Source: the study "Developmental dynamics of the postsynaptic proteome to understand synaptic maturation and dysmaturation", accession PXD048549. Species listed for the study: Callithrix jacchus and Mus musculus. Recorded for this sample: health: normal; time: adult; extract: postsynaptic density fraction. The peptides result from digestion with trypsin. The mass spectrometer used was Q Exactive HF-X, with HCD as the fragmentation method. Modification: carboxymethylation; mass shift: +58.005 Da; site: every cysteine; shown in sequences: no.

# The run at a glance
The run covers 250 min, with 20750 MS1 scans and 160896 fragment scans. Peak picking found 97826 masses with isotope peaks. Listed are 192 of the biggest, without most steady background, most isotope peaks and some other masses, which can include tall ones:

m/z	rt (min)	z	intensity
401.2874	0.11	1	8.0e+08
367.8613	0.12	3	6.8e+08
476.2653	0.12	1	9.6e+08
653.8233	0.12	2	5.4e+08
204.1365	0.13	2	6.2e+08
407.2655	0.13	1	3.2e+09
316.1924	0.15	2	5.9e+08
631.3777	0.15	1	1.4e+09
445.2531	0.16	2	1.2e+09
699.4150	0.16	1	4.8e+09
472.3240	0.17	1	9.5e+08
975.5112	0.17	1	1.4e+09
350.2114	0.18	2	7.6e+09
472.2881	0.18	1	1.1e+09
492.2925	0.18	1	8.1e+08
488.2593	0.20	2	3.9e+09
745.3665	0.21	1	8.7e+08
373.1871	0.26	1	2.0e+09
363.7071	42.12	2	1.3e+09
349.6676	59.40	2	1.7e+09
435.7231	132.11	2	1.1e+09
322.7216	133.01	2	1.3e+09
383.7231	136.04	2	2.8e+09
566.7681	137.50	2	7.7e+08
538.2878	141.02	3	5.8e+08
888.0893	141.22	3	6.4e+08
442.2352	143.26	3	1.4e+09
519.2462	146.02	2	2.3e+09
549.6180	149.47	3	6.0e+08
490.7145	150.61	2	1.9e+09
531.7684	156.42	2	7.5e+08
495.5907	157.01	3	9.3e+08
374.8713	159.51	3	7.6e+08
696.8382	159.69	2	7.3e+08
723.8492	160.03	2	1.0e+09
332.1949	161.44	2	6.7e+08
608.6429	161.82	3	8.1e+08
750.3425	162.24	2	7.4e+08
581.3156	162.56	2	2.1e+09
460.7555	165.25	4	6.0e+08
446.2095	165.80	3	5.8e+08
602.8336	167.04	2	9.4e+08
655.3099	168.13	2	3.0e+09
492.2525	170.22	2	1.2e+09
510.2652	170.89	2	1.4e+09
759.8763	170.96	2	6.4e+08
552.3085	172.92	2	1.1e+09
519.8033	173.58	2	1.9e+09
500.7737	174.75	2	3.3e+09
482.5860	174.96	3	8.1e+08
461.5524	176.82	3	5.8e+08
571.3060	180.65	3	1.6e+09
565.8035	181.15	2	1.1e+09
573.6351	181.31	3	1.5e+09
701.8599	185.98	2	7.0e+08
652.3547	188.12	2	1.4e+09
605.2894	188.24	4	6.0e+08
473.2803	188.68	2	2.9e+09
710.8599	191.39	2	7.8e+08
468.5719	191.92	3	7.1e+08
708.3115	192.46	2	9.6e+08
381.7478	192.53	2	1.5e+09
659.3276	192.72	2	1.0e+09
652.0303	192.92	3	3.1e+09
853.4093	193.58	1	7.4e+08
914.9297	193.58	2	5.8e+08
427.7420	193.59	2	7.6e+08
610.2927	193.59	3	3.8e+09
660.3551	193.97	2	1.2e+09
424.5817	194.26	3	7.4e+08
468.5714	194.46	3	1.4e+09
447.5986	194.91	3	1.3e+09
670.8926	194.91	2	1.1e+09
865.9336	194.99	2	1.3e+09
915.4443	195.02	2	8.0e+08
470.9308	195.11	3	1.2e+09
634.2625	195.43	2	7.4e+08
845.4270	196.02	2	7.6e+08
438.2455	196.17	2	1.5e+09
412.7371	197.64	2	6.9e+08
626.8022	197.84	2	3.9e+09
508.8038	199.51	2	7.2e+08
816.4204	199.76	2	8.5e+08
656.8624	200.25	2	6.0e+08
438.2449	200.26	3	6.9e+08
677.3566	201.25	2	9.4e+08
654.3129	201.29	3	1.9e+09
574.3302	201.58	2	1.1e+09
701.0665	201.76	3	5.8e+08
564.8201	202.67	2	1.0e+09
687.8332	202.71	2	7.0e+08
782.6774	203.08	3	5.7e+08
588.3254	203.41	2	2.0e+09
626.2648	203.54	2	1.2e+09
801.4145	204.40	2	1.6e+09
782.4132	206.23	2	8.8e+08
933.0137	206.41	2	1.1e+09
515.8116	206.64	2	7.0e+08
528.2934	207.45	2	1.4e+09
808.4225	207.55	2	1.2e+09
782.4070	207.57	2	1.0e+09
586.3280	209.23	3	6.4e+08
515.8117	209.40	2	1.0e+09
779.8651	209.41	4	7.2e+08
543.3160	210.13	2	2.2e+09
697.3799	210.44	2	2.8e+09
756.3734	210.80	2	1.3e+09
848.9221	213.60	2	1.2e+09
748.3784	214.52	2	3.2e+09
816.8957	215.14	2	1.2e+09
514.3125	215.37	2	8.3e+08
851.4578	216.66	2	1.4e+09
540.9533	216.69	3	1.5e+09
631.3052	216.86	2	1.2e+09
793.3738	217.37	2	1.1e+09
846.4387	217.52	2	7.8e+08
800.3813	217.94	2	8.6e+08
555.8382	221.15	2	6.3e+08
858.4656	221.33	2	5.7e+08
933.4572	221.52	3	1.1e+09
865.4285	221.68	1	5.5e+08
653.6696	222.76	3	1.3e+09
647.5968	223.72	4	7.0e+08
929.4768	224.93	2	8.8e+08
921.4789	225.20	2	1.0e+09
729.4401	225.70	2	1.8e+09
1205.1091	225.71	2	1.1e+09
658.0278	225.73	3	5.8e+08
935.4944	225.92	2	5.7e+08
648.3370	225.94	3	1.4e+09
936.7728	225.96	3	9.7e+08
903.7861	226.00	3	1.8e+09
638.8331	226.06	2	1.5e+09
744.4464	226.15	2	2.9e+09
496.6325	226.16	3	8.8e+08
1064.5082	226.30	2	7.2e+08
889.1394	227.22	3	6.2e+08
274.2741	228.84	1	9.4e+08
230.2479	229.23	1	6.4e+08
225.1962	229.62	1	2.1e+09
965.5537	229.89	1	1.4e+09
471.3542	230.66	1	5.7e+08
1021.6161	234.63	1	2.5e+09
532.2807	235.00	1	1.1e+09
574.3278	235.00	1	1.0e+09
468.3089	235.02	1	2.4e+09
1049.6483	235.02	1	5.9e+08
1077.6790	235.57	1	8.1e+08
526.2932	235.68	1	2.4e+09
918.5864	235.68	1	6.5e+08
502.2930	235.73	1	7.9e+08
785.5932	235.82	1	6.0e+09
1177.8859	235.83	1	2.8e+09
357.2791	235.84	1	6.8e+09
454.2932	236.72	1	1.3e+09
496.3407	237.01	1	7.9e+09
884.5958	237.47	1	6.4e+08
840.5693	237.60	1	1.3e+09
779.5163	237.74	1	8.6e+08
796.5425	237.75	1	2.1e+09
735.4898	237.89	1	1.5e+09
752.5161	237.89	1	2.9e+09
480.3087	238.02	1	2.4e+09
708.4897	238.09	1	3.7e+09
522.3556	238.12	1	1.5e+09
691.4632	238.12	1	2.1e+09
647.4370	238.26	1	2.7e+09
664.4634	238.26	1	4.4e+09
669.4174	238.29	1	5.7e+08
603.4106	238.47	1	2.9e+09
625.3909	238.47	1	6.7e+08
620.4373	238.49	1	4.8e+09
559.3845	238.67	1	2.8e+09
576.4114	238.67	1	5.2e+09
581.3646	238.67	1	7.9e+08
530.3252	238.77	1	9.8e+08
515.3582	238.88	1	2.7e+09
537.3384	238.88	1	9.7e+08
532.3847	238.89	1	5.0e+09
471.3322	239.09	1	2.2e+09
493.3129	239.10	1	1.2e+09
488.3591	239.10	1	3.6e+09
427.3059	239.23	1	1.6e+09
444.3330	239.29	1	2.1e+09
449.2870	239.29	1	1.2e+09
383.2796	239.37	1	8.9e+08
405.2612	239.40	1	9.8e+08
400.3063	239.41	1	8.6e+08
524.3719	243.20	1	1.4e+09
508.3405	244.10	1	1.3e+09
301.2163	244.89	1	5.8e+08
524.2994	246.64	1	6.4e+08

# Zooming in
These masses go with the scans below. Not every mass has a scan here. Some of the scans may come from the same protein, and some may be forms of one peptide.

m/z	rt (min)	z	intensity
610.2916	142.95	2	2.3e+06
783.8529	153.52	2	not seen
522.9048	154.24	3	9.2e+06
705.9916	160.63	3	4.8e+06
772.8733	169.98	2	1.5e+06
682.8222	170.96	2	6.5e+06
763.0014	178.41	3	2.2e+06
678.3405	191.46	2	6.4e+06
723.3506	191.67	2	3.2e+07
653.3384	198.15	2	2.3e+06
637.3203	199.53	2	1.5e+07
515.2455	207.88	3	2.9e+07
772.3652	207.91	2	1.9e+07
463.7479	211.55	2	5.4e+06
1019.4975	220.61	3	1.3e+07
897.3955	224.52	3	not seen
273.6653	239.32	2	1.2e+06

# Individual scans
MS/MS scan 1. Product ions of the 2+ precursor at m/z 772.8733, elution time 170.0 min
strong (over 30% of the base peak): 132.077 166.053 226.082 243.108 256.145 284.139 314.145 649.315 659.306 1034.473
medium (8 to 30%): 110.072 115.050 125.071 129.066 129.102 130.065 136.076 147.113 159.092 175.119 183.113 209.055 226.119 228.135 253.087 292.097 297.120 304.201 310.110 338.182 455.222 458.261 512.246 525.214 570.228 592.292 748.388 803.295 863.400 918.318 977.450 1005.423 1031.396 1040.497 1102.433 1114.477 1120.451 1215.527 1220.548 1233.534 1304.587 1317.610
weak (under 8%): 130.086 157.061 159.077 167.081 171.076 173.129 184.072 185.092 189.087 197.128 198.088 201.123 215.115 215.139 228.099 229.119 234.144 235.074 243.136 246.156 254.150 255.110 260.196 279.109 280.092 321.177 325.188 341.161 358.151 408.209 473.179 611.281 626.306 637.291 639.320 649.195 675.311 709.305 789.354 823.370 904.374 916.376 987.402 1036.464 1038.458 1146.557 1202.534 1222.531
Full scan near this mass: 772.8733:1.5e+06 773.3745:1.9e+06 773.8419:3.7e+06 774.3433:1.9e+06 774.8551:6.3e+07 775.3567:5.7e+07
Best hit: GAVPWGNDVGPSSSSK, probability 0.99
Source protein: ArfGAP with SH3 domain, ankyrin repeat and PH domain 1 (ASAP1, A0A2R8M8V5)
Annotation: 1034.473 is y11; 649.315 is y7; 659.306 is y13^2; 748.388 is y8; 129.102 is y1-18; 1317.610 is y13; 1220.548 is y12; 592.292 is y6; 159.092 is Imm-W; 228.135 is b3; 977.450 is y10; 570.228 is int. PWGND; 147.113 is y1; 129.066 is b2; 863.400 is y9; 234.144 is y2; 408.209 is y4; 321.177 is y3; 254.150 is int. VGP; 130.086 is y1-17; 325.188 is b4; 358.151 is int. WGN; 341.161 is int. PWG; 473.179 is int. WGND; 1202.534 is y12-18

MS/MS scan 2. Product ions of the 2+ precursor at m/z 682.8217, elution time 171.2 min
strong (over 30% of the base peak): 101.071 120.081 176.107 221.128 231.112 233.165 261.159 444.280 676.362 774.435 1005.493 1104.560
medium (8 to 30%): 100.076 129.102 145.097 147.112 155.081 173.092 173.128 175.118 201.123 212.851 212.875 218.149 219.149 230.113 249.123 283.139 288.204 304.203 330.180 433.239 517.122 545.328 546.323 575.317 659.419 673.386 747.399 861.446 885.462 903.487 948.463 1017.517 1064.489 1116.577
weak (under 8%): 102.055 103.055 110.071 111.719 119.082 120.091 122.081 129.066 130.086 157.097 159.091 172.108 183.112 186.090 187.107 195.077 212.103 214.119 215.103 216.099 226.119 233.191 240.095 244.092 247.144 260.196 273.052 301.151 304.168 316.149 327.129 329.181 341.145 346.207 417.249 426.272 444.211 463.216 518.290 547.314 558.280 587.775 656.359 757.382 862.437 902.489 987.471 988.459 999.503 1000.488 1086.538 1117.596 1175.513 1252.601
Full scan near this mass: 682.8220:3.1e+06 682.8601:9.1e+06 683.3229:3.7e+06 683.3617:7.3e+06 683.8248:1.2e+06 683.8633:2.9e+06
Best hit: ATQCEDLLSQAK, probability 0.99
Source protein: ArfGAP with SH3 domain, ankyrin repeat and PH domain 1 (ASAP1, A0A2R8M8V5)
Annotation: 101.071 is Imm-Q; 774.435 is y7; 433.239 is y4; 129.102 is y1-18; 1064.489 is y9; 155.081 is b2-18; 546.323 is y5; 147.112 is y1; 145.097 is a2; 903.487 is y8; 283.139 is b3-18; 218.149 is y2; 885.462 is y8-18; 173.092 is b2; 201.123 is y2-17; 130.086 is y1-17; 1175.513 is y10-17; 329.181 is y3-17; 587.775 is y10-18^2; 346.207 is y3; 102.055 is Imm-E; 301.151 is b3

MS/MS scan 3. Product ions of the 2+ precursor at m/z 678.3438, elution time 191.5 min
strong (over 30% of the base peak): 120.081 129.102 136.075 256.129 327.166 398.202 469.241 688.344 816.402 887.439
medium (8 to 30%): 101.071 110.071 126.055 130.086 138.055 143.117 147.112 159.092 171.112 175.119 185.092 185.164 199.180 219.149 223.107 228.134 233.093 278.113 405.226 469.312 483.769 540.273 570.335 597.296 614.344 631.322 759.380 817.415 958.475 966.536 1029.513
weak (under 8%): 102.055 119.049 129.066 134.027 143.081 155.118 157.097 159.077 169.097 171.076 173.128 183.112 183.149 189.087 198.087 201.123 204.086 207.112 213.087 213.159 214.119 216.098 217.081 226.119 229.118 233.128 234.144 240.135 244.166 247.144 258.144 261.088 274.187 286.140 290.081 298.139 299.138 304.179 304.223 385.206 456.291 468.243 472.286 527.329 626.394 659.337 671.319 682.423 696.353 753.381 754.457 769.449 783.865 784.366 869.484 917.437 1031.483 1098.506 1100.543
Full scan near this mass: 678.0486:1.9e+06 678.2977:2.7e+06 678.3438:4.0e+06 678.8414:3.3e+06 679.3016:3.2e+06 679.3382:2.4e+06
Best hit: (ac)-AAAAAAAGAGPEMVR, probability 0.99
Source protein: Mitogen-activated protein kinase (MAPK1, A0A8J8XGK3)
Annotation: 327.166 is b4; 398.202 is b5; 256.129 is b3; 816.402 is y8; 469.241 is b6; 887.439 is y9; 688.344 is y6; 958.475 is y10; 185.092 is b2; 175.119 is y1; 1029.513 is y11; 759.380 is y7; 631.322 is y5; 540.273 is b7; 233.093 is int. EM-28; 228.134 is a3; 597.296 is b8; 405.226 is y3; 101.071 is int. AG-28; 1100.543 is y12; 102.055 is Imm-E; 143.081 is int. AA; 261.088 is int. EM; 214.119 is int. AAA; 157.097 is a2; 671.319 is y6-17; 129.066 is int. AG; 274.187 is y2; 226.119 is int. AGP
Likely interfering peptide: YNLPNQVAPLAR, charge 2, m/z 678.38; its peaks: 278.113 is b2; 456.291 is y4; 527.329 is y5; 626.394 is y6; 754.457 is y7

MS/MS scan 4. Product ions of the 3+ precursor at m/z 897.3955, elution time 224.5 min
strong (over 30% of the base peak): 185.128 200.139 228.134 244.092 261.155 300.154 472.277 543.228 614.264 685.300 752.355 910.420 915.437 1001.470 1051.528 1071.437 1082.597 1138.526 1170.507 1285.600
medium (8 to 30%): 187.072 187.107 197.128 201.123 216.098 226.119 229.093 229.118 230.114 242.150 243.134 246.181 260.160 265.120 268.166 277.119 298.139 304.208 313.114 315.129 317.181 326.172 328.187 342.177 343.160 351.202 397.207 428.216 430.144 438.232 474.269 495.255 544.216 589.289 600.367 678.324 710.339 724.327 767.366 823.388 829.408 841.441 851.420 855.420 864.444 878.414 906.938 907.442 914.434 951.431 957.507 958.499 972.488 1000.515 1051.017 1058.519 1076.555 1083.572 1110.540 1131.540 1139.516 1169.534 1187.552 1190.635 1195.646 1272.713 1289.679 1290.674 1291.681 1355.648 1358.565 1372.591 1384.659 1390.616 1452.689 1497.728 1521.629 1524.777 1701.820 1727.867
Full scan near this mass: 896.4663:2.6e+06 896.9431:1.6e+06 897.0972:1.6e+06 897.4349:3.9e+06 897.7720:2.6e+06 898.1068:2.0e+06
Best hit: YTNLSYIGEGAYGMVCSAYDNVNK, probability 0.99
Source protein: Mitogen-activated protein kinase (MAPK1, A0A8J8XGK3)
Annotation: 1071.437 is y9; 1170.507 is y10; 910.420 is y8; 752.355 is y6; 261.155 is y2; 823.388 is y7; 1358.565 is y12; 474.269 is y4; 589.289 is y5; 265.120 is b2; 724.327 is b6-18; 855.420 is b7; 1169.534 is b11; 1521.629 is y13; 1372.591 is b13-17

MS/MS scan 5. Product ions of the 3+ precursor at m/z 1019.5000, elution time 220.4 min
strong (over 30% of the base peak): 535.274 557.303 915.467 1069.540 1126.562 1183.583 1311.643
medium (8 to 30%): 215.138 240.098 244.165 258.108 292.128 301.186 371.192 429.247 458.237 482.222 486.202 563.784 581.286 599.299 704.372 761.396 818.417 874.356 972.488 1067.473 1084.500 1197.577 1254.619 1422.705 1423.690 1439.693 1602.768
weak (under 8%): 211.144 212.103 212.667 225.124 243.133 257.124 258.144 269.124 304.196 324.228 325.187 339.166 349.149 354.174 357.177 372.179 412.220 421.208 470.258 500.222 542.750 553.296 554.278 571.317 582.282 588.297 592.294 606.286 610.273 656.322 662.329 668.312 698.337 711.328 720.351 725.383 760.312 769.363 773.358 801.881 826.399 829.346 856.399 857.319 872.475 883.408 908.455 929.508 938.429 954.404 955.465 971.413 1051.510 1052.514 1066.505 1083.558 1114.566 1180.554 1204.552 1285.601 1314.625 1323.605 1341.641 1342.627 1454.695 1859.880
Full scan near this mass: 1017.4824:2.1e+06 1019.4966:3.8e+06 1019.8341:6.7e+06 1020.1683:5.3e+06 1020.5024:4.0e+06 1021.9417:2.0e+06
Best hit: ELEQVCNPIISGLYQGAGGPGPGGFGAQGPK, probability 0.99
Source protein: Uncharacterized protein (A0A2R8M980)
Annotation: 1069.540 is y12; 1183.583 is y14; 915.467 is y10; 535.274 is y12^2; 1311.643 is y16; 1126.562 is y13; 557.303 is y6; 301.186 is y3; 599.299 is b5; 972.488 is y11; 458.237 is y10^2; 581.286 is b5-18; 1084.500 is b9; 563.784 is y13^2; 761.396 is y8; 874.356 is b7; 1254.619 is y15; 292.128 is int. YQ; 818.417 is y9; 482.222 is b4-18; 704.372 is y7; 258.108 is int. EQ; 1439.693 is y17; 1197.577 is b10; 429.247 is y4; 244.165 is y2; 240.098 is int. EQ-18; 1602.768 is y18; 215.138 is a2; 371.192 is int. LEQ; 486.202 is int. CNPI; 1067.473 is b9-17; 243.133 is b2; 258.144 is int. ISG; 225.124 is b2-18; 582.282 is b5-17; 1083.558 is y24-17^2; 720.351 is y17^2; 372.179 is b3; 1180.554 is b10-17; 349.149 is int. YQG; 1341.641 is b12; 354.174 is int. AQGP; 971.413 is b8; 760.312 is b6; 955.465 is y11-17; 212.103 is int. NP; 211.144 is int. PI; 656.322 is y16^2; 1052.514 is y12-17; 592.294 is y14^2; 421.208 is int. SGLY; 269.124 is int. GGPG; 1859.880 is y21; 325.187 is int. NPI; 339.166 is int. EQV-18; 801.881 is y18^2; 257.124 is int. QGA; 324.228 is int. PII; 357.177 is int. EQV; 470.258 is int. LEQV; 412.220 is y4-17

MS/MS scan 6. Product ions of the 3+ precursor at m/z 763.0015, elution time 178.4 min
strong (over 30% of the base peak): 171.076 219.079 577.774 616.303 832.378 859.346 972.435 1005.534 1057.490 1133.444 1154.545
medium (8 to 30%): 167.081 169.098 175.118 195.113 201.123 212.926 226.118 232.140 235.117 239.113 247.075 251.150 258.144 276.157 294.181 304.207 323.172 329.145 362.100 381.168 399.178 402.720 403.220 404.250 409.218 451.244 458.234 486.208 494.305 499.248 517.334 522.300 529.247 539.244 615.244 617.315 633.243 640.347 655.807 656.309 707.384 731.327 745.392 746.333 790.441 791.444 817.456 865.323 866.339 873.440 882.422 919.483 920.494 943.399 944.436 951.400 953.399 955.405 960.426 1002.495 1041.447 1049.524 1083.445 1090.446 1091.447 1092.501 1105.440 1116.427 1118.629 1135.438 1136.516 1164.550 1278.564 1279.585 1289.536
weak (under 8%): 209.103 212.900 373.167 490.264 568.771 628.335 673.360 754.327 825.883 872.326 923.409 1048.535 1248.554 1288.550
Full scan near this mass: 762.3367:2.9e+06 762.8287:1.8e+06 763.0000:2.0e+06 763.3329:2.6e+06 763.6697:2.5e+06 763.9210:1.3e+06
Best hit: NFHSMQNLCPPQTN(deam)GTPEGR, probability 0.99
Source protein: Leucine zipper tumor suppressor family member 3 (LZTS3, A0A2R8M4K7)
Annotation: 577.774 is y11^2; 616.303 is y6; 1057.490 is y10; 859.346 is b7; 1154.545 is y11; 832.378 is y8; 1133.444 is b9; 972.435 is b8; 175.118 is y1; 232.140 is y2; 731.327 is y7; 529.247 is y10^2; 539.244 is int. PPQTN(deam); 458.234 is y4; 960.426 is y9; 323.172 is int. PPQ; 486.208 is b4; 1116.427 is b9-17; 1136.516 is y11-18; 943.399 is y9-17; 399.178 is b3; 955.405 is b8-17; 381.168 is b3-18; 944.436 is a8; 568.771 is y11-18^2

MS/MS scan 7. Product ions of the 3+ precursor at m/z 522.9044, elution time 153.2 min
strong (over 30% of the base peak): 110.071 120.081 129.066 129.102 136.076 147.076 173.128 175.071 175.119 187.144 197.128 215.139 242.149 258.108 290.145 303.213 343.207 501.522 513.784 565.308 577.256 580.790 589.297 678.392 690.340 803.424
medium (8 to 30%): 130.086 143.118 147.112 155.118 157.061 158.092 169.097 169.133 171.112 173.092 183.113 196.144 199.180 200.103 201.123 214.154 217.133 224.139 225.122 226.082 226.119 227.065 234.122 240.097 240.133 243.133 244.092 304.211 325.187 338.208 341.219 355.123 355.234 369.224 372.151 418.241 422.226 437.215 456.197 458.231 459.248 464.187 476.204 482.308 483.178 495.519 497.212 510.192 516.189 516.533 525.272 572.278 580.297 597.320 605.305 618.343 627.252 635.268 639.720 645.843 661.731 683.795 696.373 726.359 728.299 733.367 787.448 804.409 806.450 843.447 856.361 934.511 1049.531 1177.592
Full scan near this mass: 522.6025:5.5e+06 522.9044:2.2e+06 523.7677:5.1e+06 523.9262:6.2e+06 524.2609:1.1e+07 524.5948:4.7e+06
Best hit: ISPFEHQTYCQR, probability 0.99
Source protein: Mitogen-activated protein kinase (MAPK1, A0A8J8XGK3) (or a close relative)
Annotation: 175.119 is y1; 120.081 is Imm-F; 136.076 is Imm-Y; 173.128 is a2; 110.071 is Imm-H; 201.123 is b2; 683.795 is y10^2; 728.299 is y5; 856.361 is y6; 627.252 is y4; 183.113 is b2-18; 497.212 is y7^2; 635.268 is y9^2; 456.197 is y10^3; 464.187 is y3; 158.092 is y1-17
Likely interfering peptide: QLLLTADDR, charge 2, m/z 522.79; its peaks: 242.149 is b2; 290.145 is y2; 355.234 is b3; 577.256 is y5; 690.340 is y6; 803.424 is y7

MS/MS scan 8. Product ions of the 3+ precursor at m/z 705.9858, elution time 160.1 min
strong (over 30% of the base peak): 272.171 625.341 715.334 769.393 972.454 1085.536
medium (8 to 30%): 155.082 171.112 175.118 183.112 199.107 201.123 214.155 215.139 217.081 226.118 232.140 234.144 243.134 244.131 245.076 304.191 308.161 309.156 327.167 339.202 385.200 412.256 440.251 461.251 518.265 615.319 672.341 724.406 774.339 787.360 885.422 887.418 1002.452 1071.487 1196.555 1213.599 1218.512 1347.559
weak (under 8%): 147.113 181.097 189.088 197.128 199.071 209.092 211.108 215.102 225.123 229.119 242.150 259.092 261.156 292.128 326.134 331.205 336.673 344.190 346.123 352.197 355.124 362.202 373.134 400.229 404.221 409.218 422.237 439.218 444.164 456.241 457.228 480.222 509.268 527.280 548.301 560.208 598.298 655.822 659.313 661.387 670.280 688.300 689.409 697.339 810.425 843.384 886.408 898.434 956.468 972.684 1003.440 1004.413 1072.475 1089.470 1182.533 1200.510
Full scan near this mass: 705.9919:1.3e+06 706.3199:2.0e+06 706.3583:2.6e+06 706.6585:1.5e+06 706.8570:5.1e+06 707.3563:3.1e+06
Best hit: TLHGYSDLDSEEPGPGGAASR, probability 0.90
Source protein: MAP6 domain-containing protein 1 (MAP6D1, U3FM34)
Annotation: 769.393 is y9; 672.341 is y8; 615.319 is y7; 385.200 is y9^2; 1002.452 is b9; 308.161 is y7^2; 1347.559 is b12; 518.265 is y6; 774.339 is b7; 215.139 is b2; 1071.487 is b10-18; 175.118 is y1; 887.418 is b8; 1218.512 is b11; 461.251 is y5; 309.156 is int. PGPG; 898.434 is y10; 197.128 is b2-18; 352.197 is b3; 1089.470 is b10; 336.673 is y8^2; 346.123 is int. SEE; 1200.510 is b11-18; 404.221 is y4; 409.218 is b4; 598.298 is y7-17; 659.313 is b6

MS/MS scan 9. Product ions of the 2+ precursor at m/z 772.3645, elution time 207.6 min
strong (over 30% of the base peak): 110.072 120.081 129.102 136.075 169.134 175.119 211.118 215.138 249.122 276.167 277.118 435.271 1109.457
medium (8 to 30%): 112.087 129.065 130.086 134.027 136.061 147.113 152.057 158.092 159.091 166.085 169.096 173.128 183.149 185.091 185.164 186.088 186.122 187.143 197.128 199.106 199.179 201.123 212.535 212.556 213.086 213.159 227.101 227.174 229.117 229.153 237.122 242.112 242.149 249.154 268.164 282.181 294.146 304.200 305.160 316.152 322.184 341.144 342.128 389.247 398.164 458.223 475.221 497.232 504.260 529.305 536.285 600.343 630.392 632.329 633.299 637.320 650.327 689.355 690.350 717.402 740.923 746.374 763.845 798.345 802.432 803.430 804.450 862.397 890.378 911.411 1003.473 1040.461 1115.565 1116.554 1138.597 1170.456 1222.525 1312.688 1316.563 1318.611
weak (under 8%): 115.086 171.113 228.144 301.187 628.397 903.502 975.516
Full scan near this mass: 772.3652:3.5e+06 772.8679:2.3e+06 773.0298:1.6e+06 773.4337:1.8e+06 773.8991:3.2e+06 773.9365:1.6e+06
Best hit: ARFEELCSDLFR, probability 0.99
Source protein: Uncharacterized protein (A0A2R8M980) (or a close relative)
Annotation: 120.081 is Imm-F; 175.119 is y1; 435.271 is y3; 1109.457 is b9; 211.118 is b2-17; 911.411 is y7; 1316.563 is y10; 1040.461 is y8; 504.260 is b4; 890.378 is b7-17; 763.845 is precursor-17^2; 158.092 is y1-17; 1222.525 is b10; 746.374 is b6; 305.160 is y2-17; 798.345 is y6; 112.087 is Imm-R-17; 637.320 is y5; 322.184 is y2; 633.299 is b5; 228.144 is b2

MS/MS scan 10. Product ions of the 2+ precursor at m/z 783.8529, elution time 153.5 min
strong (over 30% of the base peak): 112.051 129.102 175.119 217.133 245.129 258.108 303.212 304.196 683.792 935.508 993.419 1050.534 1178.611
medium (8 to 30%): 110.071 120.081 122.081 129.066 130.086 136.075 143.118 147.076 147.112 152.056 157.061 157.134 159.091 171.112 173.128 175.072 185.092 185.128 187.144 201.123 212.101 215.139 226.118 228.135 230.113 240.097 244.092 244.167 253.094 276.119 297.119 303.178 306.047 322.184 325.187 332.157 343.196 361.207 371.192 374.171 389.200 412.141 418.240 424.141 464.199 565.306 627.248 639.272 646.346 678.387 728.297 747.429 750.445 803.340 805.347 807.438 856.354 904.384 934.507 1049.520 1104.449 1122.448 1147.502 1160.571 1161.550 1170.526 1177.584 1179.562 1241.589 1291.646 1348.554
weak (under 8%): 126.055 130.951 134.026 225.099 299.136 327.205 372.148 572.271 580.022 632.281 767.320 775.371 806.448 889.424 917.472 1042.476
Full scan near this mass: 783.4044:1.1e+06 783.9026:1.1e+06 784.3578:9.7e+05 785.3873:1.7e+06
Same neutral mass as scan 7, at another charge and at about the same time. The peaks in common include that scan's b2, y1, y4, y5, y6 and y10^2.
Best hit: ISPFEHQTYCQR, probability 0.99
Source protein: Mitogen-activated protein kinase (MAPK1, A0A8J8XGK3) (or a close relative)
Annotation: 175.119 is y1; 993.419 is y7; 683.792 is y10^2; 728.297 is y5; 856.354 is y6; 110.071 is Imm-H; 120.081 is Imm-F; 201.123 is b2; 1122.448 is y8; 173.128 is a2; 1348.554 is y10-18; 1104.449 is y8-18; 627.248 is y4; 303.178 is y2; 136.075 is Imm-Y; 464.199 is y3
Likely interfering peptide: SSTIQDQQLFDRK, charge 2, m/z 783.40; its peaks: 147.112 is y1; 175.072 is b2; 276.119 is b3; 303.212 is y2; 389.200 is b4; 418.240 is y3; 565.306 is y4; 678.387 is y5; 806.448 is y6; 934.507 is y7; 1177.584 is y9

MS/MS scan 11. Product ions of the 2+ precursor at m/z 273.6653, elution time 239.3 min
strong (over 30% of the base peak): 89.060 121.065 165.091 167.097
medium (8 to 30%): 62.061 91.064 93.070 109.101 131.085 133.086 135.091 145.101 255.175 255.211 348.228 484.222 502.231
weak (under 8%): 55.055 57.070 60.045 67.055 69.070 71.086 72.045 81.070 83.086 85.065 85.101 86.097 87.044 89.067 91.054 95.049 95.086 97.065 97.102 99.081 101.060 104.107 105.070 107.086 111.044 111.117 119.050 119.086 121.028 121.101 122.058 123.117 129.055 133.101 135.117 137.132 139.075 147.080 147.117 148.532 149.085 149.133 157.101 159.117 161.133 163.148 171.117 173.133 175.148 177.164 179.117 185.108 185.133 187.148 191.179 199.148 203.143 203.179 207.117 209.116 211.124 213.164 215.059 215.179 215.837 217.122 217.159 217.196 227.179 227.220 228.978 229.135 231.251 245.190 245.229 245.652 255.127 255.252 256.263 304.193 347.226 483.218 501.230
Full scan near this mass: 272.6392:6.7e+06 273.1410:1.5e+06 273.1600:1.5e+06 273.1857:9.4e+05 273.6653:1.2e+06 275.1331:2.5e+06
Best hit: no confident match

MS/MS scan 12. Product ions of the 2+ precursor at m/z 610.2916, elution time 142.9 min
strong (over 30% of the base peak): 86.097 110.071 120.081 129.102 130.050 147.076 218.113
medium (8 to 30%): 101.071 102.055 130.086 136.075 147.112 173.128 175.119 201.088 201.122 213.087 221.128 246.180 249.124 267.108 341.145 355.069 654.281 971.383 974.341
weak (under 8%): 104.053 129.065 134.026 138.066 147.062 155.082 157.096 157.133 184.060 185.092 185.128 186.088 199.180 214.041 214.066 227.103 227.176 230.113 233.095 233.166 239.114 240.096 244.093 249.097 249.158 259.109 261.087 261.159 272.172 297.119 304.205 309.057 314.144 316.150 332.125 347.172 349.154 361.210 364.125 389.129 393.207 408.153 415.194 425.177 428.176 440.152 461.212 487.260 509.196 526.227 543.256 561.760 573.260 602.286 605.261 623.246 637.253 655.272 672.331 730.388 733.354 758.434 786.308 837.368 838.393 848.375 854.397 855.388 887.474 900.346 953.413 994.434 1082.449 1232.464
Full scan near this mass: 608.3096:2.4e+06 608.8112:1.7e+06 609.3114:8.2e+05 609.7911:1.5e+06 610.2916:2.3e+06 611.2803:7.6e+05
Best hit: none found

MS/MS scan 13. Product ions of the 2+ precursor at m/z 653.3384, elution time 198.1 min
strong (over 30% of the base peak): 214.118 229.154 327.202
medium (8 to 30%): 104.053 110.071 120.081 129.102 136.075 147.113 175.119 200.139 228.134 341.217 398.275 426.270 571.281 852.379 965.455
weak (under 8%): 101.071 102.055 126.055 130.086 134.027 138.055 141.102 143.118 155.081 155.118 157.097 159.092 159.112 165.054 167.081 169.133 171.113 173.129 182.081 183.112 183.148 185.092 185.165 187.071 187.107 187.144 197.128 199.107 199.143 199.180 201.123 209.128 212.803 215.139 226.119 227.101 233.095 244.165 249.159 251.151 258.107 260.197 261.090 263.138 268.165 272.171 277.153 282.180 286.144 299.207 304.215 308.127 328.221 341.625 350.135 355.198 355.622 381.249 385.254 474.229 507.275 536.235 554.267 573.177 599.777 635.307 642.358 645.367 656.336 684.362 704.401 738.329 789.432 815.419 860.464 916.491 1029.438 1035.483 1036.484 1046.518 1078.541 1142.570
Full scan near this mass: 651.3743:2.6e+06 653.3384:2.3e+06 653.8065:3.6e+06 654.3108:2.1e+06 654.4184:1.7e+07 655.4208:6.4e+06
Best hit: NLLLNTTCDLK, probability 0.65 / NLLINTTCDLK, probability 0.25
Leucine and isoleucine cannot be told apart here.
Source protein: Mitogen-activated protein kinase (MAPK1, A0A8J8XGK3) (or a close relative)
Annotation (top candidate): 200.139 is a2; 129.102 is y1-18; 228.134 is b2; 341.217 is b3; 147.113 is y1; 965.455 is y8; 852.379 is y7; 1078.541 is y9; 130.086 is y1-17; 474.229 is y8-18^2; 260.197 is y2; 738.329 is y6; 536.235 is y4

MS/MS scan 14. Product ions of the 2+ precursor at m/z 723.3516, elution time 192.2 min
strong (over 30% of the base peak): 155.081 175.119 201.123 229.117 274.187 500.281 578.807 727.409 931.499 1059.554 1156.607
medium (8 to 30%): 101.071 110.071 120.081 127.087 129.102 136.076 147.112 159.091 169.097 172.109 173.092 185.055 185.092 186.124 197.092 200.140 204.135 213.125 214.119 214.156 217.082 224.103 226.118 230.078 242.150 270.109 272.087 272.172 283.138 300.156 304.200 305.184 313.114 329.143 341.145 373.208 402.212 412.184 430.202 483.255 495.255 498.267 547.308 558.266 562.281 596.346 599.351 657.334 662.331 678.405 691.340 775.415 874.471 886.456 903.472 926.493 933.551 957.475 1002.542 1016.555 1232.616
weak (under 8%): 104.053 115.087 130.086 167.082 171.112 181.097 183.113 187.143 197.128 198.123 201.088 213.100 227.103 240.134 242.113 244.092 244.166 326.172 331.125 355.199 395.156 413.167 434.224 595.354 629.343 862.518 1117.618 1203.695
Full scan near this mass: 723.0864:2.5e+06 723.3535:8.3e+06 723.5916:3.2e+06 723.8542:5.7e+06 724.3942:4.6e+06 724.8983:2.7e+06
Best hit: DSSPGAGFQVPEVR, probability 0.99
Source protein: MAP6 domain-containing protein 1 (MAP6D1, U3FM34)
Annotation: 500.281 is y4; 931.499 is y8; 274.187 is y2; 578.807 is y11^2; 727.409 is y6; 1059.554 is y10; 175.119 is y1; 1156.607 is y11; 599.351 is y5; 1002.542 is y9; 226.118 is int. PGA; 120.081 is Imm-F; 874.471 is y7; 558.266 is int. PGAGFQ; 272.087 is b3-18; 329.143 is int. SSPG; 185.055 is b2-18; 101.071 is Imm-Q; 224.103 is int. SPG-18; 283.138 is int. PGAG; 483.255 is y4-17; 326.172 is int. VPE; 242.113 is int. SPG

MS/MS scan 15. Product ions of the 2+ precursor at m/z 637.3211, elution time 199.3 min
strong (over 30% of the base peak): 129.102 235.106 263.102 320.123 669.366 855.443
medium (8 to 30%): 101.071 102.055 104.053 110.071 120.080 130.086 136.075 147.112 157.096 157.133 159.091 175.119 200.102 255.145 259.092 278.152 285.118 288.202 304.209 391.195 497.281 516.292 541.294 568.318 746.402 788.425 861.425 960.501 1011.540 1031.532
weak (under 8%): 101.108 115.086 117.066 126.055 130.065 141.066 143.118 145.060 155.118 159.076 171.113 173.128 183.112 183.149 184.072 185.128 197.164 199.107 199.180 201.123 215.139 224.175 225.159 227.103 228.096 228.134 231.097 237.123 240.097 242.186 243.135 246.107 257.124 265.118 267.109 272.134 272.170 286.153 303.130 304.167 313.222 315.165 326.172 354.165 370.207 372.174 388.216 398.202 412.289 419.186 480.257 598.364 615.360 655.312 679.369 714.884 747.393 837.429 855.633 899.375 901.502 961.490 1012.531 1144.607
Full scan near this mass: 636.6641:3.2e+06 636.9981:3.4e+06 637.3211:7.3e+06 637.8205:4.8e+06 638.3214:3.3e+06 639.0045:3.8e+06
Best hit: DFGVWTAPAGPR, probability 0.99
Source protein: MAP6 domain-containing protein 1 (MAP6D1, U3FM34)
Annotation: 855.443 is y8; 320.123 is b3; 669.366 is y7; 263.102 is b2; 235.106 is a2; 120.080 is Imm-F; 497.281 is y5; 568.318 is y6; 159.091 is Imm-W; 175.119 is y1; 391.195 is a4; 1011.540 is y10; 255.145 is y2-17; 419.186 is b4; 272.170 is y2; 480.257 is y5-17; 837.429 is y8-18

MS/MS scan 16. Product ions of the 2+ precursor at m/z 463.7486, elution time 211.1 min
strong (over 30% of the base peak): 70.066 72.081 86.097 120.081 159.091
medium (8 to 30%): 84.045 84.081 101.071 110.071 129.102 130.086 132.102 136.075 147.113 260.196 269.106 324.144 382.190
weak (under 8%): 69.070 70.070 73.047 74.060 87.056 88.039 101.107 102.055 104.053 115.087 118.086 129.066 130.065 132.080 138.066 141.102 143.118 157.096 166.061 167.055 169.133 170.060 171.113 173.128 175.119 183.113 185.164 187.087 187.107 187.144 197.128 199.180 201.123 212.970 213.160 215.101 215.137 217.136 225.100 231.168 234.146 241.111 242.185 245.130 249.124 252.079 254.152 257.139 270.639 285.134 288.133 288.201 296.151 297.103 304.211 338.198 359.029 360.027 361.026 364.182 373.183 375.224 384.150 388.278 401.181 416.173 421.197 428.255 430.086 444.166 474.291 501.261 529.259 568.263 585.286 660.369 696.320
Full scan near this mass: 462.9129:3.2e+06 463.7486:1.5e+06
Best hit: no peptide assigned

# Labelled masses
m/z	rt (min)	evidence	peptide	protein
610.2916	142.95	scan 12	unknown	-
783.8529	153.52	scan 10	ISPFEHQTYCQR	MAPK1 (or a close relative)
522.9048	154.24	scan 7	ISPFEHQTYCQR	MAPK1 (or a close relative)
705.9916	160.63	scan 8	TLHGYSDLDSEEPGPGGAASR	MAP6D1
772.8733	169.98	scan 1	GAVPWGNDVGPSSSSK	ASAP1
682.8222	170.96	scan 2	ATQCEDLLSQAK	ASAP1
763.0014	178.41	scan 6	NFHSMQNLCPPQTN(deam)GTPEGR	LZTS3
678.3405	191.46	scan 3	(ac)-AAAAAAAGAGPEMVR	MAPK1
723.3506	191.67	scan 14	DSSPGAGFQVPEVR	MAP6D1
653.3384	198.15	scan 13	NLLLNTTCDLK (I or L uncertain)	MAPK1 (or a close relative)
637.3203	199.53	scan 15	DFGVWTAPAGPR	MAP6D1
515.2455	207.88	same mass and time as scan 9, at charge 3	ARFEELCSDLFR	Uncharacterized protein (A0A2R8M980) (or a close relative)
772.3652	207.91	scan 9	ARFEELCSDLFR	Uncharacterized protein (A0A2R8M980) (or a close relative)
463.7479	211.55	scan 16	unknown	-
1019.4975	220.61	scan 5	ELEQVCNPIISGLYQGAGGPGPGGFGAQGPK	Uncharacterized protein (A0A2R8M980)
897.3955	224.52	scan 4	YTNLSYIGEGAYGMVCSAYDNVNK	MAPK1
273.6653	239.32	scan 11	unknown	-

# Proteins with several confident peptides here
- Scans 1 and 2: 2 peptides of ArfGAP with SH3 domain, ankyrin repeat and PH domain 1 (ASAP1, A0A2R8M8V5). These scans cover residues 682-693 and 853-868 of its 1143 residues.
- Scans 3, 4, 7, 10 and 13: 4 peptides of Mitogen-activated protein kinase (MAPK1, A0A8J8XGK3). These scans cover residues 2-16, 26-49, 57-68 and 155-165 of its 361 residues. 2 of the peptides could also come from a close relative.
- Scans 5 and 9: 2 peptides of Uncharacterized protein (A0A2R8M980). These scans cover residues 300-311 and 646-676 of its 689 residues. 1 of the peptides could also come from a close relative.
- Scans 8, 14 and 15: 3 peptides of MAP6 domain-containing protein 1 (MAP6D1, U3FM34). These scans cover residues 29-49, 72-83 and 161-174 of its 195 residues.